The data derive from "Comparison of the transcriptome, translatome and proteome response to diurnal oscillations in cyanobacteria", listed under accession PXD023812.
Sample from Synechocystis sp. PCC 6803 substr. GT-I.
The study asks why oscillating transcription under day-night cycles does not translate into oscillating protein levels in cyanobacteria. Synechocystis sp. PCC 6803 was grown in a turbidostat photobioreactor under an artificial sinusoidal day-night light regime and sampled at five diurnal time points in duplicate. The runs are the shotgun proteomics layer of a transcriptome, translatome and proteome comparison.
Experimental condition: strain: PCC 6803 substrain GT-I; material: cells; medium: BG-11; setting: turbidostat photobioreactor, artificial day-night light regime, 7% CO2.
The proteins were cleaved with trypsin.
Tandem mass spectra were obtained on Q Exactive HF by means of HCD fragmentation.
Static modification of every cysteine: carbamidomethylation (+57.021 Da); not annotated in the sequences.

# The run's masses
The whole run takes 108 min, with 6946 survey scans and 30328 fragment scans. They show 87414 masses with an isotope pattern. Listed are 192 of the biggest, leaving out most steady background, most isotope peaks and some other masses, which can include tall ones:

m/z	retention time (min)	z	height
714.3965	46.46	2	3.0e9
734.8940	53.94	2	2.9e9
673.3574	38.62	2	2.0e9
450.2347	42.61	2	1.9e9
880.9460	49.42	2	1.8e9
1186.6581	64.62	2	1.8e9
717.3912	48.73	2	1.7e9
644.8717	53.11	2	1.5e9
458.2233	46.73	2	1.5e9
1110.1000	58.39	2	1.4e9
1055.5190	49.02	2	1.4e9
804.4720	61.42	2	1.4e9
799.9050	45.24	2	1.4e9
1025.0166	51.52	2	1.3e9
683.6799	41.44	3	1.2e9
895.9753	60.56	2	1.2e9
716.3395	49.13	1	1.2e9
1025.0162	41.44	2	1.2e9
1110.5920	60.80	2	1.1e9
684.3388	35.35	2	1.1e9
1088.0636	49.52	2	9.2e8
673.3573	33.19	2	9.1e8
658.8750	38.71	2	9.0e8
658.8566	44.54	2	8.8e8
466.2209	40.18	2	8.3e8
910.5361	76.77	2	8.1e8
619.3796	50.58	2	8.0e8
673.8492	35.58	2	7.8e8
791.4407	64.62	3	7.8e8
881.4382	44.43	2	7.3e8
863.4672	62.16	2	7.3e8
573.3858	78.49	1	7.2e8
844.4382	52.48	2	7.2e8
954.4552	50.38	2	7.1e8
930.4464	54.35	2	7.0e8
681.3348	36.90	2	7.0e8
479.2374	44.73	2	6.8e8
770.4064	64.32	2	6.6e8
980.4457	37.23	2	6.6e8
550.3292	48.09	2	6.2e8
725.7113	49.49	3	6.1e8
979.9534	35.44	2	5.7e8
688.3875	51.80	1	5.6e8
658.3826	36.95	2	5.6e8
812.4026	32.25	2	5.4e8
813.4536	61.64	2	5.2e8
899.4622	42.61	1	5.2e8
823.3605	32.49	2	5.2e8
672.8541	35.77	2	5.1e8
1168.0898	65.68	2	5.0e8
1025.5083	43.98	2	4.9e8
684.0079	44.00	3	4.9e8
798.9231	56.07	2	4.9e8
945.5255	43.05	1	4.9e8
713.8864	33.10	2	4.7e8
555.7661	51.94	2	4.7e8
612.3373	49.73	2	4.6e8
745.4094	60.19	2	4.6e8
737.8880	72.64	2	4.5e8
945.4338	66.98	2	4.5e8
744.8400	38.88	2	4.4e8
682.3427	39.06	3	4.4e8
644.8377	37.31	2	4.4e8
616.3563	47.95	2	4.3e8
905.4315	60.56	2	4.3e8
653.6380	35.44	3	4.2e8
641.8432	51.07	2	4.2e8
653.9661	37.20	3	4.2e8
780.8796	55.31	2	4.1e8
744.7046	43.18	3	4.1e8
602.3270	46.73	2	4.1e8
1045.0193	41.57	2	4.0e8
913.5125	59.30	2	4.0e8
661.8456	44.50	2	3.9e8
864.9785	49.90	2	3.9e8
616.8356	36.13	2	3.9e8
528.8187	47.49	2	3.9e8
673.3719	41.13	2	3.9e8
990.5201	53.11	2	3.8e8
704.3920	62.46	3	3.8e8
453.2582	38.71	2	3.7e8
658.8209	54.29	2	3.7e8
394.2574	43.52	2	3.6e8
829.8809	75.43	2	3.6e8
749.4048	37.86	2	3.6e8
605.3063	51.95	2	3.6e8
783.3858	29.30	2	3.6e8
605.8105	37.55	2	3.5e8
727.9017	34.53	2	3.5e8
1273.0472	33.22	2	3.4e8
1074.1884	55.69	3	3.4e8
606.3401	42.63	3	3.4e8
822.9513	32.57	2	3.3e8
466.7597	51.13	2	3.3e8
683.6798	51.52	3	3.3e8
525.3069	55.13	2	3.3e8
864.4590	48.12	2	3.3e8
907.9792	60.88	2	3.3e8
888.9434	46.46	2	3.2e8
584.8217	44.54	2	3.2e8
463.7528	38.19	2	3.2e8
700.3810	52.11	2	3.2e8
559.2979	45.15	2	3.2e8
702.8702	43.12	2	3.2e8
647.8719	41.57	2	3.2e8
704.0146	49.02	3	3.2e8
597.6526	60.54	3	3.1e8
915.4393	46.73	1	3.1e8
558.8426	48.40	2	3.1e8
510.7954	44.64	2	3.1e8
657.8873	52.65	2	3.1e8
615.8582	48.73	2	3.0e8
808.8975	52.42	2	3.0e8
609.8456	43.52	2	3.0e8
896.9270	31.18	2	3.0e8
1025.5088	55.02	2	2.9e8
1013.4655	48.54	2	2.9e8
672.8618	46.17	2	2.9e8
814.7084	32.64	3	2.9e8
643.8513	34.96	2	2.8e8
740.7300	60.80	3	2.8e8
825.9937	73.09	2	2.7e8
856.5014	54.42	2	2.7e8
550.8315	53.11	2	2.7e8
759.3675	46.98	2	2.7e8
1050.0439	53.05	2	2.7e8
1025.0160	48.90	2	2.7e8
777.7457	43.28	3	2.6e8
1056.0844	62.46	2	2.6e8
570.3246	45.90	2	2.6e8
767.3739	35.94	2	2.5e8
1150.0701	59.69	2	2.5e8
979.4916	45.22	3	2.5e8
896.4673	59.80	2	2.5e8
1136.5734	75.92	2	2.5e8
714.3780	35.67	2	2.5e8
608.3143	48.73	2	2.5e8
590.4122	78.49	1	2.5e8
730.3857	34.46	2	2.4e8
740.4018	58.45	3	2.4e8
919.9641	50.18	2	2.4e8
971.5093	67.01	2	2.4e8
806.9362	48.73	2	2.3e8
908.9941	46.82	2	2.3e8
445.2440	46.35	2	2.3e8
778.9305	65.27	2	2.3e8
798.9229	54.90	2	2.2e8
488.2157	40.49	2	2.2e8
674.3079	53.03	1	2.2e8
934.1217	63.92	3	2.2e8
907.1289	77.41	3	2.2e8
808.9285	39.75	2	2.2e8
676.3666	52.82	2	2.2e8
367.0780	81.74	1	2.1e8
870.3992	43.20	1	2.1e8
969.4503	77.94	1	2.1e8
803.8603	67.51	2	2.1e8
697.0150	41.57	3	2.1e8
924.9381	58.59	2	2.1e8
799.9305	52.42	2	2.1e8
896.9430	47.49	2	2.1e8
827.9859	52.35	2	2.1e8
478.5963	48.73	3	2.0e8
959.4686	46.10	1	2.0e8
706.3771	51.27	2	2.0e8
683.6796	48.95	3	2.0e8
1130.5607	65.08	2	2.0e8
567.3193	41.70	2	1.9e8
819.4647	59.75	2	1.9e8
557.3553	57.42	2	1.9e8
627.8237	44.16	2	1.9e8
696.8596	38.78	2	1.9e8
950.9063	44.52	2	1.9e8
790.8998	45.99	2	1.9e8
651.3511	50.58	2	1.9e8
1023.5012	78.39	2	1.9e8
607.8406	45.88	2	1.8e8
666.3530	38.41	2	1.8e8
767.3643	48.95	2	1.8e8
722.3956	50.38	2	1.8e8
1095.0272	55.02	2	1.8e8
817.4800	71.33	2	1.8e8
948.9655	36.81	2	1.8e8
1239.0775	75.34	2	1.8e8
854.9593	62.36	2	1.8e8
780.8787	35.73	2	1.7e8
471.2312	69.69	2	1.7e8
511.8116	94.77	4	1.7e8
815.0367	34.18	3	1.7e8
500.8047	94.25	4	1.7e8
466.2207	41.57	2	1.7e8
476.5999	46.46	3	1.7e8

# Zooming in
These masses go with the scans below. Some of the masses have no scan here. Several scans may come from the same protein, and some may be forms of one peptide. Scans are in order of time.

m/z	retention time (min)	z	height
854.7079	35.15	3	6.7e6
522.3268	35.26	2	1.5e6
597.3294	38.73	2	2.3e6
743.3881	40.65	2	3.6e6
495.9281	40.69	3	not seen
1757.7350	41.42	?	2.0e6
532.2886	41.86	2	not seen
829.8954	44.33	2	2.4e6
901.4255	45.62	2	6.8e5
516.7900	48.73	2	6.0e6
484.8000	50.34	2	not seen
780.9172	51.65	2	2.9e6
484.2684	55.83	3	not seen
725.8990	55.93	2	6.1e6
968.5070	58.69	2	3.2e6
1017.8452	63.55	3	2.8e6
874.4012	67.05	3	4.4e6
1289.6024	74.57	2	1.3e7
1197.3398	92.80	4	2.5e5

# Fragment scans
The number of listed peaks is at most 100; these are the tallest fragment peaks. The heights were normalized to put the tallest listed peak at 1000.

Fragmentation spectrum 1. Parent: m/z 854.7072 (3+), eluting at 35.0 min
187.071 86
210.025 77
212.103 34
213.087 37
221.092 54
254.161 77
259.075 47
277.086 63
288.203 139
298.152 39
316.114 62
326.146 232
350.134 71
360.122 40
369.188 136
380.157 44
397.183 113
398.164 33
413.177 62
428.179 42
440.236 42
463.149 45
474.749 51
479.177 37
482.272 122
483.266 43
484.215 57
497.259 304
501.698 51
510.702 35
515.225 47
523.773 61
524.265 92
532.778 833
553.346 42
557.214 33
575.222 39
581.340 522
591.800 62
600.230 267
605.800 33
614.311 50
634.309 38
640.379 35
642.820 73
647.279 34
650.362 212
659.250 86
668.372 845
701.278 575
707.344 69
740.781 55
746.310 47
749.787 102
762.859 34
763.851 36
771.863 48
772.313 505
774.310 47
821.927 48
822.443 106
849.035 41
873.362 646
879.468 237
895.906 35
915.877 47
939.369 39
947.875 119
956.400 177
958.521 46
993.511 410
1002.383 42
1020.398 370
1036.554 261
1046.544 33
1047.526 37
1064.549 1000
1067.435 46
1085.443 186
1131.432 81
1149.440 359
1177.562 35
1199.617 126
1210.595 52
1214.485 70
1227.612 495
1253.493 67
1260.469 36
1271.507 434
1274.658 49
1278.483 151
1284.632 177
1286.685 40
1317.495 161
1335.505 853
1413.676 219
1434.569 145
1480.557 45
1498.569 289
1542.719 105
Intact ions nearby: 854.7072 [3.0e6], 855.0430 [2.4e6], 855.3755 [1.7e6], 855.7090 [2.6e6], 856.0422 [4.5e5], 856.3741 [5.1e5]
Leading candidate: no reliable match

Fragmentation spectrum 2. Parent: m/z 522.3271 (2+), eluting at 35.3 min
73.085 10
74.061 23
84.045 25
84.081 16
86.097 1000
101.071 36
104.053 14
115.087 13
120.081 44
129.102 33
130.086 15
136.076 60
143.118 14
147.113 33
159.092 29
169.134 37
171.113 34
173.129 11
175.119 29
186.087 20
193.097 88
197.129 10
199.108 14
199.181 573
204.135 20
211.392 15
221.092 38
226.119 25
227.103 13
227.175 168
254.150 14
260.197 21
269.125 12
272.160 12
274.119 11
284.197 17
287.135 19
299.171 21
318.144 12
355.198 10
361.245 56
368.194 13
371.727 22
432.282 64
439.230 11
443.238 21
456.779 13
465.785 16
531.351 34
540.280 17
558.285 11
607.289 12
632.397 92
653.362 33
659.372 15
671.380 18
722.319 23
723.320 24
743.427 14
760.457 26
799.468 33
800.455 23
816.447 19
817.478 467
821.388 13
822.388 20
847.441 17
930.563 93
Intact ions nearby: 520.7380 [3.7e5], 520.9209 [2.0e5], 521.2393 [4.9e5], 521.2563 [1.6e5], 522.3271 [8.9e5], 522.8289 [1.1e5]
Leading candidate: ILGQTVATLK
Estimated confidence: firm, 99%
Annotated peaks:
74.061	T immonium
84.045	Q-NH3 immonium
84.081	K-NH3 immonium
86.097	L/I immonium
101.071	Q immonium
129.102	y1-H2O
130.086	y1-NH3
143.118	internal LG-CO
147.113	y1
171.113	internal LG
186.087	internal GQ
199.181	a2
227.175	b2
254.150	internal TVA-H2O
260.197	y2
269.125	internal GQT-H2O
272.160	internal TVA
284.197	b3
287.135	internal GQT
299.171	internal LGQ
361.245	y3
371.727	y7-H2O²⁺
432.282	y4
456.779	y9-H2O²⁺
465.785	y9²⁺
531.351	y5
632.397	y6
743.427	y7-NH3
760.457	y7
799.468	y8-H2O
800.455	y8-NH3
817.478	y8
930.563	y9

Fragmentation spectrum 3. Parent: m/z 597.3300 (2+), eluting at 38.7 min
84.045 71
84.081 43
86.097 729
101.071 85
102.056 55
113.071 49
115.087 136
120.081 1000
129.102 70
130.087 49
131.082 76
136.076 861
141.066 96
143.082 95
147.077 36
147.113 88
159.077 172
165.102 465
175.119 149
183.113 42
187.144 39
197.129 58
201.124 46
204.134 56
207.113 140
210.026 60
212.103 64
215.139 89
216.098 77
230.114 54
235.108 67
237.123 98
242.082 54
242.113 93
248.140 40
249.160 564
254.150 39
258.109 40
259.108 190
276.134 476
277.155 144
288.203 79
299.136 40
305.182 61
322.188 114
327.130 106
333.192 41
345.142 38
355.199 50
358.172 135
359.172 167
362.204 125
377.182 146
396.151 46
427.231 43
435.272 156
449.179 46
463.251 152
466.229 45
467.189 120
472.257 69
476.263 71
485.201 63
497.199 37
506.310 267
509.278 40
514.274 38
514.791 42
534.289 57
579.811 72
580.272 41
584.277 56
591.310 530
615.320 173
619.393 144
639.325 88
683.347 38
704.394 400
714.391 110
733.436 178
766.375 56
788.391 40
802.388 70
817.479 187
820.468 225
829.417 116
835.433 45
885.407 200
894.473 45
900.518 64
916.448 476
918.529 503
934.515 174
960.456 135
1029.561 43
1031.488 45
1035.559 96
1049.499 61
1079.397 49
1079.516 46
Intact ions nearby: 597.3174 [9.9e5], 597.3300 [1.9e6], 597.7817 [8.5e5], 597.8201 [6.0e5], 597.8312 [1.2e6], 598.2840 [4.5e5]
Leading candidate: FQTLLGATGTGK
Estimated confidence: firm, 99%
Annotated peaks:
84.045	Q-NH3 immonium
84.081	K-NH3 immonium
86.097	L/I immonium
101.071	Q immonium
120.081	F immonium
129.102	y1-H2O
130.087	y1-NH3
147.113	y1
204.134	y2
212.103	internal GAT-H2O
216.098	internal GTG
230.114	internal GAT
248.140	a2
259.108	b2-NH3
276.134	b2
305.182	y3
359.172	b3-H2O
362.204	y4
377.182	b3
463.251	y5
472.257	b4-H2O
514.791	y11-H2O²⁺
534.289	y6
591.310	y7
704.394	y8
817.479	y9
900.518	y10-H2O
918.529	y10
1029.561	y11-NH3
Another precursor seems to contribute: YASAYYGPFR, 2+, precursor 597.78. Ions: y1 175.119, b2 235.108, y2 322.188, y4 476.263, y5 639.325, y6 802.388, y8 960.456, y9 1031.488

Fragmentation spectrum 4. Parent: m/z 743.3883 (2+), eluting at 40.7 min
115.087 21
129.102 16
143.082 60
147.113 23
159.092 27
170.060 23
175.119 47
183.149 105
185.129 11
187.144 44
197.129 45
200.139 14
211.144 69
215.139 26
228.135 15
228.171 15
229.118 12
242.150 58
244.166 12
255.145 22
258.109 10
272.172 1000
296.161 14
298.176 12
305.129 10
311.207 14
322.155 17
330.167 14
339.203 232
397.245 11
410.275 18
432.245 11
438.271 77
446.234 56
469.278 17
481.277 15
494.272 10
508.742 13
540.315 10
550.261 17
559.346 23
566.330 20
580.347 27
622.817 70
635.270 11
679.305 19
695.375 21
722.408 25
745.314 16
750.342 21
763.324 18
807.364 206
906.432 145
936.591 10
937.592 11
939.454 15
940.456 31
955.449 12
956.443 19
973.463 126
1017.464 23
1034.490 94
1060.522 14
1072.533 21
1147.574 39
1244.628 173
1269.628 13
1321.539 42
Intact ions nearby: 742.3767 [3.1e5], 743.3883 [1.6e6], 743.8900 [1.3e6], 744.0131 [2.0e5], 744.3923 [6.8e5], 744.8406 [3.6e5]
Leading candidate: AAVPLQVGAEYDPR
Estimated confidence: firm, 99%
Annotated peaks:
115.087	a2
143.082	b2
175.119	y1
183.149	internal PL-CO
197.129	internal VP
200.139	internal QV-CO
211.144	internal PL
228.135	internal QV
242.150	b3
255.145	y2-NH3
258.109	internal GAE
272.172	y2
311.207	a4
339.203	b4
438.271	internal VPLQ
508.742	y9-H2O²⁺
550.261	y4
566.330	internal PLQVGA
580.347	b6
622.817	y11²⁺
679.305	y5
750.342	y6
807.364	y7
906.432	y8
1017.464	y9-NH3
1034.490	y9
1147.574	y10
1244.628	y11

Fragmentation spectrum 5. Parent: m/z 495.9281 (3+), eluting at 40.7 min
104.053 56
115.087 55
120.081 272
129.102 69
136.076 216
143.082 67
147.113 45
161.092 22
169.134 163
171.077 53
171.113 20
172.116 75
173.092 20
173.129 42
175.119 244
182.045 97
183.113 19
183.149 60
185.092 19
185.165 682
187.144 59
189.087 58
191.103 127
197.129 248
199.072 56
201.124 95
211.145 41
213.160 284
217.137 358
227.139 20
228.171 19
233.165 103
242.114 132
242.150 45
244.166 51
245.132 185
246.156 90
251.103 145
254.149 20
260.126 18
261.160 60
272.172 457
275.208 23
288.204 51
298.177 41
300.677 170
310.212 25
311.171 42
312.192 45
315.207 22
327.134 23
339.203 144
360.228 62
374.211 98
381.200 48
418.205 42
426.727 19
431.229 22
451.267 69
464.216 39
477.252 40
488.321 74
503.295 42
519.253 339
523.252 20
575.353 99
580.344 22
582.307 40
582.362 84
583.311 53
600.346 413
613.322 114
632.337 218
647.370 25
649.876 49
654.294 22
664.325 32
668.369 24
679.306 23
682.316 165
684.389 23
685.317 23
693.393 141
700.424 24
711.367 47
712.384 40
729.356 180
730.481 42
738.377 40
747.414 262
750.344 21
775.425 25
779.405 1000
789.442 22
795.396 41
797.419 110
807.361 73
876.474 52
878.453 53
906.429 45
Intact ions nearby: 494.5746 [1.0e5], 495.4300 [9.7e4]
The same neutral mass as scan 4, at another charge and at about the same time. Recurring here: that scan's b4, b6, y1, y2, y5, y6, y7 and y8.
Leading candidate: AAVPLQVGAEYDPR
Estimated confidence: good, 90%
Annotated peaks:
115.087	a2
136.076	Y immonium
143.082	b2
175.119	y1
242.150	b3
272.172	y2
339.203	b4
580.344	b6
679.306	y5
750.344	y6
807.361	y7
906.429	y8
Another precursor seems to contribute: LVFLTQDR, 2+, precursor 496.28. Ions: b2 213.160, b3 360.228, y3 418.205, y4 519.253, y5 632.337, y6 779.405

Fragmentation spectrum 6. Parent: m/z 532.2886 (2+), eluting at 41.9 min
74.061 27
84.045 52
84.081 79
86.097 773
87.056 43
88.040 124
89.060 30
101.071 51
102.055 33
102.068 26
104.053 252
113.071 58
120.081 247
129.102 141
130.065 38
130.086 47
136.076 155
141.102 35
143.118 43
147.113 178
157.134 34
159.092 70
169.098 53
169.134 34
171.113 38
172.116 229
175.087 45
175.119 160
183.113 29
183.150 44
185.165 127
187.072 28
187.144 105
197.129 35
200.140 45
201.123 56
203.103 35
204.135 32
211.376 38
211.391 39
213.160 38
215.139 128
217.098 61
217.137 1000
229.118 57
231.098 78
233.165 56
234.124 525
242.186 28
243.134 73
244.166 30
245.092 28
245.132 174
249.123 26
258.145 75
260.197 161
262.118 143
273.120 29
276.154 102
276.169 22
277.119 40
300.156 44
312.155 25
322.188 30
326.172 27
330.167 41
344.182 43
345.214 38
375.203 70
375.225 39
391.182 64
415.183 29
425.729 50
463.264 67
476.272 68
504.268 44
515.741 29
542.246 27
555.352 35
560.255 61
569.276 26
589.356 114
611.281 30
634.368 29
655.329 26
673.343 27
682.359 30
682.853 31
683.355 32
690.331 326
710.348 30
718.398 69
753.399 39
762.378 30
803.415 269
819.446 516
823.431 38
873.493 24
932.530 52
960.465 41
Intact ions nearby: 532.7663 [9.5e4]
Leading candidate: MITELTDLK
Estimated confidence: firm, 99%
Annotated peaks:
74.061	T immonium
84.045	E-H2O immonium
84.081	K-NH3 immonium
86.097	L/I immonium
88.040	D immonium
102.055	E immonium
104.053	M immonium
129.102	y1-H2O
130.086	y1-NH3
147.113	y1
217.137	a2
242.186	y2-H2O
245.132	b2
260.197	y2
312.155	internal LTD-H2O
326.172	internal ITE-H2O
330.167	internal LTD
344.182	internal ITE
375.225	y3
476.272	y4
589.356	y5
718.398	y6
819.446	y7
932.530	y8
Another precursor seems to contribute: NFLGELDEK, 2+, precursor 532.77. Ions: b2 262.118, y2 276.154, b3 375.203, y3 391.182, y4 504.268, y6 690.331, y7 803.415

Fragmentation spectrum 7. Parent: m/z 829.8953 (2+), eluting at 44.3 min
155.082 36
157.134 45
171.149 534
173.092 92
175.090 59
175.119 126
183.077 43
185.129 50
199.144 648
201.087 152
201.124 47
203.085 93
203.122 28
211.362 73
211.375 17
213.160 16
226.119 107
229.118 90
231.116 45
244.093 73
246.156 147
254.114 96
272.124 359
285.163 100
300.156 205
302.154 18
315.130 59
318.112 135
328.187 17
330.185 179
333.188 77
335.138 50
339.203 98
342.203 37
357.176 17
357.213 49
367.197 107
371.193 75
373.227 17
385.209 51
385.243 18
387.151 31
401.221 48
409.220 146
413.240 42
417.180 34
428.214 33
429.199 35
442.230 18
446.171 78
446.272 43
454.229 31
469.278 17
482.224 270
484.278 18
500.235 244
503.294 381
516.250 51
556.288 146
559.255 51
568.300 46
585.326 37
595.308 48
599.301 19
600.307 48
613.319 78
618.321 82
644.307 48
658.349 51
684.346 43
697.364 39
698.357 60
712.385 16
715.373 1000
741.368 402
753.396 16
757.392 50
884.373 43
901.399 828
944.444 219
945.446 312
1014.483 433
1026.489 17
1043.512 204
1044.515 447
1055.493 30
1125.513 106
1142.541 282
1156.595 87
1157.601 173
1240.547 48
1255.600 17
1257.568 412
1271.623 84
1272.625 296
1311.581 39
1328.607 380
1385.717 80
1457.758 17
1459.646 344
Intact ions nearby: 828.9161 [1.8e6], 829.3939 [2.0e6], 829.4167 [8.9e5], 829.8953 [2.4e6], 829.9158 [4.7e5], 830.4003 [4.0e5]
Leading candidate: VVMADQLCGQFYAR picked at isotope +1
Estimated confidence: firm, 99%
Annotated peaks:
171.149	a2
175.090	internal MA-CO
175.119	y1
199.144	b2
203.085	internal MA
203.122	internal VM-CO
231.116	internal VM
244.093	internal DQ
246.156	y2
302.154	internal VMA
315.130	internal ADQ
318.112	internal MAD
330.185	b3
357.176	internal DQL
373.227	a4
401.221	b4
409.220	y3
417.180	internal VMAD
428.214	internal ADQL
446.171	internal MADQ
516.250	b5
556.288	y4
644.307	b6
684.346	y5
741.368	y6
757.392	b7
884.373	y7-NH3
901.399	y7
1014.483	y8
1125.513	y9-NH3
1142.541	y9
1240.547	y10-NH3
1257.568	y10
1311.581	y11-NH3
1328.607	y11
1459.646	y12

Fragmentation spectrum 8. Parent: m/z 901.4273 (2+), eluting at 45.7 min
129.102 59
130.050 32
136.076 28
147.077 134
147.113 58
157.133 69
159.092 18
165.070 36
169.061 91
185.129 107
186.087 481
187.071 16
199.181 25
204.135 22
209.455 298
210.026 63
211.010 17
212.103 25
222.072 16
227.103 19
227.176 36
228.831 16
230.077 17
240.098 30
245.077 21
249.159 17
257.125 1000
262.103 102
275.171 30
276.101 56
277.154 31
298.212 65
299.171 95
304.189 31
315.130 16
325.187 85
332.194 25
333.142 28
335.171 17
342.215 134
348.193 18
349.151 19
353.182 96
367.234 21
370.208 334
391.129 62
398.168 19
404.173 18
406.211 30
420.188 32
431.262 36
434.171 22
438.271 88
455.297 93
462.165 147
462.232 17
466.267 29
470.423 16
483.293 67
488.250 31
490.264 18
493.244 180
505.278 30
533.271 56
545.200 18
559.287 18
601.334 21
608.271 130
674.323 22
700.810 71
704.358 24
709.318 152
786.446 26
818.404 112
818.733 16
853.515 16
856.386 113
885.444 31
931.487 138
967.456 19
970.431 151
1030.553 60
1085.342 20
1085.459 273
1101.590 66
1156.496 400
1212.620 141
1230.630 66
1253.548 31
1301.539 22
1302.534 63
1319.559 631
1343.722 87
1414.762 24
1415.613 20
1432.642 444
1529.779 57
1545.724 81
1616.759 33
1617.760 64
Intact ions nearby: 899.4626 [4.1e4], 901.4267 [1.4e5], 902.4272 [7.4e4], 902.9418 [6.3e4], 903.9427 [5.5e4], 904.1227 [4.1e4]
Leading candidate: GQAILYADNFTDSMQK
Estimated confidence: firm, 99%
Annotated peaks:
129.102	y1-H2O
136.076	Y immonium
147.113	y1
157.133	internal AI-CO
169.061	b2-NH3
185.129	internal AI
186.087	b2
187.071	internal AD
199.181	internal IL-CO
227.176	internal IL
230.077	internal DN
240.098	b3-NH3
249.159	internal LY-CO
257.125	b3
275.171	y2
277.154	internal LY
298.212	internal AIL
342.215	a4
348.193	internal LYA
353.182	b4-NH3
370.208	b4
406.211	y3
455.297	a5
462.165	internal DSMQ
466.267	b5-NH3
483.293	b5
493.244	y4
608.271	y5
709.318	y6
856.386	y7
970.431	y8
1085.459	y9
1156.496	y10
1301.539	y11-H2O
1302.534	y11-NH3
1319.559	y11
1415.613	y12-NH3
1432.642	y12
1545.724	y13
1616.759	y14

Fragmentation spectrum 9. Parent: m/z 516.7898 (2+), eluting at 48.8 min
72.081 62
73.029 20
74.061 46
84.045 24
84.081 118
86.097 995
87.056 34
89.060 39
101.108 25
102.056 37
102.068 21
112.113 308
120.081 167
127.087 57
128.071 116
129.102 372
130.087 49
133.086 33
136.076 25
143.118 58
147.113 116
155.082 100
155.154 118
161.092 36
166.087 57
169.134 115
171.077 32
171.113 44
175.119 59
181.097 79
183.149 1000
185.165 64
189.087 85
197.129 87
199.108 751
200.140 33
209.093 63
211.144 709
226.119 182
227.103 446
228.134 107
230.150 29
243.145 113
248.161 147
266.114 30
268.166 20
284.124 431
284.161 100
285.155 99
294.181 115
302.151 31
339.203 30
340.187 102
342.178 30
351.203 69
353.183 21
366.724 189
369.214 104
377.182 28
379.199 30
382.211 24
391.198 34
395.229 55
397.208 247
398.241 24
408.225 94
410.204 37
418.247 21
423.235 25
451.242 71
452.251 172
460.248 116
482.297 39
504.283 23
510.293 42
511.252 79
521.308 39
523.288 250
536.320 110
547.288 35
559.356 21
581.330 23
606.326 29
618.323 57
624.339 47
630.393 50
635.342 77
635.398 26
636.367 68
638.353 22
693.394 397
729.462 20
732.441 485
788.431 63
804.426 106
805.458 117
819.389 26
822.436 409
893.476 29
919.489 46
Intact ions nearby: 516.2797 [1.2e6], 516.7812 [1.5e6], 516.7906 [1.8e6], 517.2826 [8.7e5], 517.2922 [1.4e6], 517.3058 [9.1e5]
Leading candidate: [Delta:H(2)C(2)]-LAEGIAGFTK
Estimated confidence: tentative, 60%
Annotated peaks:
74.061	T immonium
84.045	E-H2O immonium
84.081	K-NH3 immonium
86.097	L/I immonium
101.108	K immonium
102.056	E immonium
112.113	a1
120.081	F immonium
129.102	y1-H2O
130.087	y1-NH3
143.118	internal GI-CO
147.113	y1
171.113	internal GI
183.149	a2
211.144	b2
230.150	y2-H2O
248.161	y2
340.187	b3
369.214	a4
377.182	internal AGFT
379.199	b4-H2O
395.229	y3
397.208	b4
452.251	y4
482.297	a5
510.293	b5
523.288	y5
581.330	b6
636.367	y6
638.353	b7
693.394	y7
804.426	y8-H2O
822.436	y8
893.476	y9

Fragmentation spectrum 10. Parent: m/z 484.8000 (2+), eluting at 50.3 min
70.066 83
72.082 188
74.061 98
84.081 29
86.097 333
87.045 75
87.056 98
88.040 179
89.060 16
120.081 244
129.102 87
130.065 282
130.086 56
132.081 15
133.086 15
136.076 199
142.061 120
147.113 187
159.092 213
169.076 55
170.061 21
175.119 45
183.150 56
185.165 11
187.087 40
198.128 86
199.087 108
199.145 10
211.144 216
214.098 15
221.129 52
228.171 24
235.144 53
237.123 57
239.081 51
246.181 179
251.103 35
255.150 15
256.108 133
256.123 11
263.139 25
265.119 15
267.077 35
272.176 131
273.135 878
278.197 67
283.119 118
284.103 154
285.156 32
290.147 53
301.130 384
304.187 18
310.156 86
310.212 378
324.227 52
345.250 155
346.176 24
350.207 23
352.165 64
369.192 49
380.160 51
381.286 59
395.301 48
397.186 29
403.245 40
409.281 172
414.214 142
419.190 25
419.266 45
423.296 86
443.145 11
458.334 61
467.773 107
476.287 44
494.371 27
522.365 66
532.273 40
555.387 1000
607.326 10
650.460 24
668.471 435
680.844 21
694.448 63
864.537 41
Leading candidate: NWIPLVVK
Estimated confidence: firm, 99%
Annotated peaks:
70.066	P immonium
72.082	V immonium
84.081	K-NH3 immonium
86.097	L/I immonium
87.056	a1
129.102	y1-H2O
130.086	y1-NH3
147.113	y1
159.092	W immonium
183.150	internal IP-CO
199.145	internal VV
211.144	internal IP
228.171	y2-H2O
246.181	y2
273.135	a2
278.197	y5²⁺
283.119	b2-H2O
284.103	b2-NH3
301.130	b2
310.212	internal PLV
324.227	internal IPL
345.250	y3
397.186	b3-NH3
409.281	internal PLVV
414.214	b3
419.266	y7-NH3²⁺
423.296	internal IPLV
458.334	y4
476.287	precursor-NH3²⁺
555.387	y5
607.326	b5-NH3
668.471	y6

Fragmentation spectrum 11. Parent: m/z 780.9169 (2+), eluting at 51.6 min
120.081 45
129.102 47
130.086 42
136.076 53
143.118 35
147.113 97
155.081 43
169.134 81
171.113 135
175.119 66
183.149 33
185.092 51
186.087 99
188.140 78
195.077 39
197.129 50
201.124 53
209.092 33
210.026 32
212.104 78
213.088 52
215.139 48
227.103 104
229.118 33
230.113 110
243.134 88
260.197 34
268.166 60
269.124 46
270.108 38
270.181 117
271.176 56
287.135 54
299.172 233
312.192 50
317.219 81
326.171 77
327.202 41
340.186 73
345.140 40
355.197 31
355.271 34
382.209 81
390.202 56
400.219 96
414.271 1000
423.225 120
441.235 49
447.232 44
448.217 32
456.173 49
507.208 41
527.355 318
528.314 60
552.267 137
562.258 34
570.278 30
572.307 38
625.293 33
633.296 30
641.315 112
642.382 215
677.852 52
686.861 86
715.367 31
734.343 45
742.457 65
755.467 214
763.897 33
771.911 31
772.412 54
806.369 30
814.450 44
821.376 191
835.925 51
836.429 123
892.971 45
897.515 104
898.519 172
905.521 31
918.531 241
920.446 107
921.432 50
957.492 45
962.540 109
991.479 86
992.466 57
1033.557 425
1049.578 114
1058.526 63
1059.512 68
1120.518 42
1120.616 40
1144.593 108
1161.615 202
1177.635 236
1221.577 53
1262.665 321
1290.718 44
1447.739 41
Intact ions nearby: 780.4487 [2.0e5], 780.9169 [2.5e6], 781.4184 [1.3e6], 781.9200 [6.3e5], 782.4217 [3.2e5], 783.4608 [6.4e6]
Leading candidate: LGQTQDYLDLPGLK
Estimated confidence: firm, 99%
Annotated peaks:
129.102	y1-H2O
130.086	y1-NH3
136.076	Y immonium
143.118	a2
147.113	y1
155.081	internal PG
171.113	b2
186.087	internal GQ
201.124	internal LD-CO
212.104	internal QT-H2O
229.118	internal LD
230.113	internal QT
260.197	y2
268.166	internal LPG
269.124	internal GQT-H2O
271.176	a3
287.135	internal GQT
299.172	b3
317.219	y3
326.171	internal DLP
345.140	internal TQD
382.209	b4-H2O
400.219	b4
414.271	y4
507.208	internal DYLD
527.355	y5
572.307	y10-H2O²⁺
625.293	b6-H2O
642.382	y6
686.861	y12-H2O²⁺
715.367	y13-H2O²⁺
755.467	y7
771.911	precursor-H2O²⁺
772.412	precursor-H2O²⁺ 13C
806.369	b7
918.531	y8
1033.557	y9
1144.593	y10-NH3
1161.615	y10
1262.665	y11
1447.739	y13
Another precursor seems to contribute: VGIIGASGYGGIQLVR, 2+, precursor 780.45. Ions: y1 175.119, b3 270.181, y7 742.457, y8 905.521, y9 962.540, y10 1049.578, y11 1120.616, y12 1177.635, y13 1290.718

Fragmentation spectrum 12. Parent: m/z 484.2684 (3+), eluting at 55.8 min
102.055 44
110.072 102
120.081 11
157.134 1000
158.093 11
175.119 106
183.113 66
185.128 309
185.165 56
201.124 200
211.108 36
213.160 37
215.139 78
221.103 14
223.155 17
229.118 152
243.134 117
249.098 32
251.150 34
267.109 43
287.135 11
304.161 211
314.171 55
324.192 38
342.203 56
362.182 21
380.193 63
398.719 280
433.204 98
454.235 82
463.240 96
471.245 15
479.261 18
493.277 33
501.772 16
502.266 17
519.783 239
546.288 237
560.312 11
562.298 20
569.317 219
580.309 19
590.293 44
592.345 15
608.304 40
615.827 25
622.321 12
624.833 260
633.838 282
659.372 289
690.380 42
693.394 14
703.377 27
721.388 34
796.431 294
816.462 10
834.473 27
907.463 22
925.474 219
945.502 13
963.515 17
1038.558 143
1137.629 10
Leading candidate: ALEVLEHLLEER
Estimated confidence: firm, 99%
Annotated peaks:
102.055	E immonium
110.072	H immonium
157.134	a2
158.093	y1-NH3
175.119	y1
185.128	b2
185.165	internal VL-CO
201.124	internal EV-CO
211.108	internal EV-H2O
213.160	internal VL
215.139	internal LE-CO
223.155	internal HL-CO
229.118	internal EV
243.134	internal LE
249.098	internal EH-H2O
251.150	internal HL
267.109	internal EH
287.135	y2-NH3
304.161	y2
314.171	b3
324.192	internal LEV-H2O
342.203	internal LEV
362.182	internal LEH-H2O
380.193	internal LEH
398.719	y6²⁺
433.204	y3
454.235	y7-H2O²⁺
463.240	y7²⁺
471.245	internal EVLE
479.261	internal VLEH
493.277	internal LEHL
519.783	y8²⁺
546.288	y4
560.312	y9-H2O²⁺
569.317	y9²⁺
624.833	y10-H2O²⁺
633.838	y10²⁺
659.372	y5
690.380	y11²⁺
796.431	y6
907.463	y7-H2O
925.474	y7
1038.558	y8
1137.629	y9

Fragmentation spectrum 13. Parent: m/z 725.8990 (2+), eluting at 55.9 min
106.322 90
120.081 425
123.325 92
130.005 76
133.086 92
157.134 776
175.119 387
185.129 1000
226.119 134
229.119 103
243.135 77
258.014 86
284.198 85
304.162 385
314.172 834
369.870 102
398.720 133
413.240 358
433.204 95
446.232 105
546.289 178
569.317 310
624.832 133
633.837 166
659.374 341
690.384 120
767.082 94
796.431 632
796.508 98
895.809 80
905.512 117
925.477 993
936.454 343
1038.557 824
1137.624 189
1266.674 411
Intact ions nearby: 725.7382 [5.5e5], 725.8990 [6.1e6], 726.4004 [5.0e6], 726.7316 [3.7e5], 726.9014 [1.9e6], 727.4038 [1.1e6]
The same neutral mass as scan 12, at another charge and at about the same time. Recurring here: scan 12's y6, y6²⁺, y7, y8, y9, y9²⁺, y10²⁺ and y11²⁺.
Leading candidate: ALEVLEHLLEER
Estimated confidence: firm, 99%
Annotated peaks:
157.134	a2
175.119	y1
185.129	b2
229.119	internal EV
243.135	internal LE
304.162	y2
314.172	b3
398.720	y6²⁺
413.240	b4
433.204	y3
546.289	y4
569.317	y9²⁺
624.832	y10-H2O²⁺
633.837	y10²⁺
659.374	y5
690.384	y11²⁺
796.431	y6
905.512	b8
925.477	y7
1038.557	y8
1137.624	y9
1266.674	y10

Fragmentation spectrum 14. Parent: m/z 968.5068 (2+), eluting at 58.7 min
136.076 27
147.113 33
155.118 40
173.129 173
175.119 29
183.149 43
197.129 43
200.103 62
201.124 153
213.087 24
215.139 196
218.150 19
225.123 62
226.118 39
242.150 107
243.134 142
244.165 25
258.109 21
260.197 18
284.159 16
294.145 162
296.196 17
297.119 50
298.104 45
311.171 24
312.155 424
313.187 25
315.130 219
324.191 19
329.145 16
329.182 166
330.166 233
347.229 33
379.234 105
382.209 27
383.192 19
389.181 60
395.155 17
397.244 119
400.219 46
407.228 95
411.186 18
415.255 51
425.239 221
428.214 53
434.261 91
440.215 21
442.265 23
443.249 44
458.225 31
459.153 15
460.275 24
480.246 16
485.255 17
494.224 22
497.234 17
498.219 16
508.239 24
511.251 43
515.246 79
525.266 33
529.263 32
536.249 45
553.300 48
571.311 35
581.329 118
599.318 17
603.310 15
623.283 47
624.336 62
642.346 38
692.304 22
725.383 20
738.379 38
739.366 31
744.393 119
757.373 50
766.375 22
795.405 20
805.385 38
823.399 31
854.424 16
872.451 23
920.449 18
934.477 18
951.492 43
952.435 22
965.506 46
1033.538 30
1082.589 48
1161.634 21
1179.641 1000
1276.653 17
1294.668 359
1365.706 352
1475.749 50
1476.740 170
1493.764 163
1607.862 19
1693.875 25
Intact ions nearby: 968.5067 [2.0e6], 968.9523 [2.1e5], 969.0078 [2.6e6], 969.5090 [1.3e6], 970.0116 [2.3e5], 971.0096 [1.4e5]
Leading candidate: EISIQADPIPQYFSSLK
Estimated confidence: firm, 99%
Annotated peaks:
136.076	Y immonium
147.113	y1
173.129	internal IS-CO
200.103	internal QA
201.124	internal IS
213.087	internal DP
215.139	a2
225.123	b2-H2O
226.118	internal PQ
242.150	internal IQ
243.134	b2
260.197	y2
311.171	internal SIQ-H2O
312.155	b3-H2O
313.187	internal IQA
315.130	internal QAD
329.182	internal SIQ
330.166	b3
347.229	y3
389.181	internal PQY
400.219	internal SIQA
415.255	a4
425.239	b4-H2O
428.214	internal IQAD
434.261	y4
442.265	internal ISIQ
443.249	b4
485.255	y8²⁺
536.249	internal PQYF
553.300	b5-H2O
571.311	b5
581.329	y5
599.318	internal PIPQY
623.283	internal PQYFS
624.336	b6-H2O
642.346	b6
738.379	y13-H2O²⁺
739.366	b7-H2O
744.393	y6
757.373	b7
854.424	b8
872.451	y7
951.492	y8-H2O
1082.589	y9
1161.634	y10-H2O
1179.641	y10
1276.653	y11-H2O
1294.668	y11
1365.706	y12
1475.749	y13-H2O
1476.740	y13-NH3
1493.764	y13
1693.875	y15

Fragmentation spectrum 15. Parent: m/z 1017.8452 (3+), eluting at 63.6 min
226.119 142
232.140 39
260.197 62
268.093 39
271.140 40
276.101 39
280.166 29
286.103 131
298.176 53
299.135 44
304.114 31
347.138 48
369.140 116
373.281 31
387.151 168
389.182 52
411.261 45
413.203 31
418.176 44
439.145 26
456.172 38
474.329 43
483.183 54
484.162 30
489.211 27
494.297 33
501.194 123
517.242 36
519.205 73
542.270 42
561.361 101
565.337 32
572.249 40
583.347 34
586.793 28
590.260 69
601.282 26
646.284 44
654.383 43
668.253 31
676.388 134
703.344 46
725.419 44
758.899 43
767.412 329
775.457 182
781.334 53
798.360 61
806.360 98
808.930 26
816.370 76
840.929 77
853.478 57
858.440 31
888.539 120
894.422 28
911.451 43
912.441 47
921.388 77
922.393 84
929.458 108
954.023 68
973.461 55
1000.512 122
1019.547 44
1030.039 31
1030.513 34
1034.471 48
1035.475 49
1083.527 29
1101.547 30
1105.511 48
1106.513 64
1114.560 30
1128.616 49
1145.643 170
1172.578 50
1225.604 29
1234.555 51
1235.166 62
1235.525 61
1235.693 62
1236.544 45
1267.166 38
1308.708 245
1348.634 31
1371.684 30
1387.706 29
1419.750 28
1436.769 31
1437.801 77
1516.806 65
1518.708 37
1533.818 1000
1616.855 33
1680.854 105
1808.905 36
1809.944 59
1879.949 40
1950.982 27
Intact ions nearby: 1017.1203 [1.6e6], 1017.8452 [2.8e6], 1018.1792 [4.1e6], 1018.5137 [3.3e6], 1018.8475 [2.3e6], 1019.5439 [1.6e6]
Leading candidate: DSTTNPSLITAAAQM[Oxidation]PQYQEIVDSTLLK
Estimated confidence: firm, 99%
Annotated peaks:
226.119	internal PQ
260.197	y2
271.140	internal AAQ
276.101	internal QM[Oxidation]
280.166	internal PSL-H2O
286.103	b3-H2O
298.176	internal PSL
299.135	internal NPS
304.114	b3
347.138	internal AQM[Oxidation]
373.281	y3
387.151	b4-H2O
389.182	internal PQY
411.261	internal PSLI
418.176	internal AAQM[Oxidation]
474.329	y4
501.194	b5-H2O
517.242	internal PQYQ
519.205	b5
561.361	y5
583.347	internal PSLITA
646.284	internal PQYQE
676.388	y6
758.899	y13-NH3²⁺
767.412	y13²⁺
775.457	y7
798.360	b8-H2O
808.930	y14-CH4SO²⁺
816.370	b8
840.929	y14²⁺
888.539	y8
911.451	b9-H2O
929.458	b9
1030.513	b10
1083.527	b11-H2O
1101.547	b11
1128.616	y10-NH3
1145.643	y10
1172.578	b12
1225.604	b13-H2O
1235.166	y23-CH4SO²⁺
1267.166	y23²⁺
1308.708	y11
1371.684	b14
1419.750	y12-NH3
1436.769	y12
1518.708	b15
1533.818	y13
1616.855	y14-CH4SO
1680.854	y14
1808.905	y15
1879.949	y16
1950.982	y17
Another precursor seems to contribute: GFGFVEMSSDKEEDAAIEALDGAEWMGR, 3+, precursor 1016.45. Ions: y2 232.140, y7 806.360, y8 921.388, y9 1034.471, y10 1105.511, y11 1234.555

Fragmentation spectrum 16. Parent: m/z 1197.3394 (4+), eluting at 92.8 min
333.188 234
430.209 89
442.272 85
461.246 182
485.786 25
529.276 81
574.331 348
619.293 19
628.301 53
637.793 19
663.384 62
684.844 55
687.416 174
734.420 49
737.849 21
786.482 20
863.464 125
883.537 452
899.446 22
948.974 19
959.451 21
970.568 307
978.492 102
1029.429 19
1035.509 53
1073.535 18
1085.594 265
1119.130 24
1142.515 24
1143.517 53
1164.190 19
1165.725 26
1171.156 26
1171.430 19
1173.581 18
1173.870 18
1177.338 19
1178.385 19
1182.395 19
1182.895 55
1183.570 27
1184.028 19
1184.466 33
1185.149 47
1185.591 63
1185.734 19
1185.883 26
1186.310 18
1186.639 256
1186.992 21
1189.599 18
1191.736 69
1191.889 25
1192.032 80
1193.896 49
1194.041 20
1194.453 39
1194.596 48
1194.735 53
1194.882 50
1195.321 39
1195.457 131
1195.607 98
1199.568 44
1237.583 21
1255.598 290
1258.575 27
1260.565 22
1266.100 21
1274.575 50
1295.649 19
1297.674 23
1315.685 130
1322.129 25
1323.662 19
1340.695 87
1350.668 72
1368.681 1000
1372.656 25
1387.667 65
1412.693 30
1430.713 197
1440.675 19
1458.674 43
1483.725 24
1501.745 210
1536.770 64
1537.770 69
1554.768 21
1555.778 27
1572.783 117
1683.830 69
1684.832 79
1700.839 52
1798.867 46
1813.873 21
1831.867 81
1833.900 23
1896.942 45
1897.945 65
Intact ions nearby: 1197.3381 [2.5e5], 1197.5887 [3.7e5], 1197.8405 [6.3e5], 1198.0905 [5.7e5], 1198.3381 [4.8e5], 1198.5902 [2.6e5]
Leading candidate: unknown

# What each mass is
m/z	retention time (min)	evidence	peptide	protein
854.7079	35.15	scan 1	unlabelled	-
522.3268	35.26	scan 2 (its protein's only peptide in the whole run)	ILGQTVATLK	sigC (rests on one peptide)
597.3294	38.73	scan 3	FQTLLGATGTGK	uvrB
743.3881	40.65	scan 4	AAVPLQVGAEYDPR	uvrB
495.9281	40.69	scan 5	AAVPLQVGAEYDPR	uvrB
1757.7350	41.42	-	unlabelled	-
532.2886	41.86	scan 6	MITELTDLK	prfB
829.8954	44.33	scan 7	VVMADQLCGQFYAR picked at isotope +1	Sll1775 protein (P73619)
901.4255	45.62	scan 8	GQAILYADNFTDSMQK	uvrB
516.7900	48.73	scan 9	[Delta:H(2)C(2)]-LAEGIAGFTK (uncertain)	tal, if the peptide is right
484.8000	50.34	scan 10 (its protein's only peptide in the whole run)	NWIPLVVK	Slr0106 protein (Q55877) (rests on one peptide)
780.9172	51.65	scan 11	LGQTQDYLDLPGLK	prfB
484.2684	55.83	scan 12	ALEVLEHLLEER	tal
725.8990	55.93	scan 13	ALEVLEHLLEER	tal
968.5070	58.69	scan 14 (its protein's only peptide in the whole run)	EISIQADPIPQYFSSLK	Slr0806 protein (P74033) (rests on one peptide)
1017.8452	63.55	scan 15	DSTTNPSLITAAAQM[Oxidation]PQYQEIVDSTLLK	tal
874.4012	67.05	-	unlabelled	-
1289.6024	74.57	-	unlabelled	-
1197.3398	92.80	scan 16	unlabelled	-

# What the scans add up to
- Scans 3, 4, 5 and 8: 3 peptides of UvrABC system protein B (uvrB, Q55170). These scans cover residues 35-46, 158-171 and 548-563 of its 669 residues.
- Scans 6 and 11: 2 peptides of Peptide chain release factor 2 (prfB, P74476). These scans cover residues 1-9 and 19-32 of its 372 residues.
- Scans 12, 13 and 15: 2 peptides of Transaldolase (tal, P72797). These scans cover residues 32-59 and 309-320 of its 391 residues. Scan 9 may belong here too.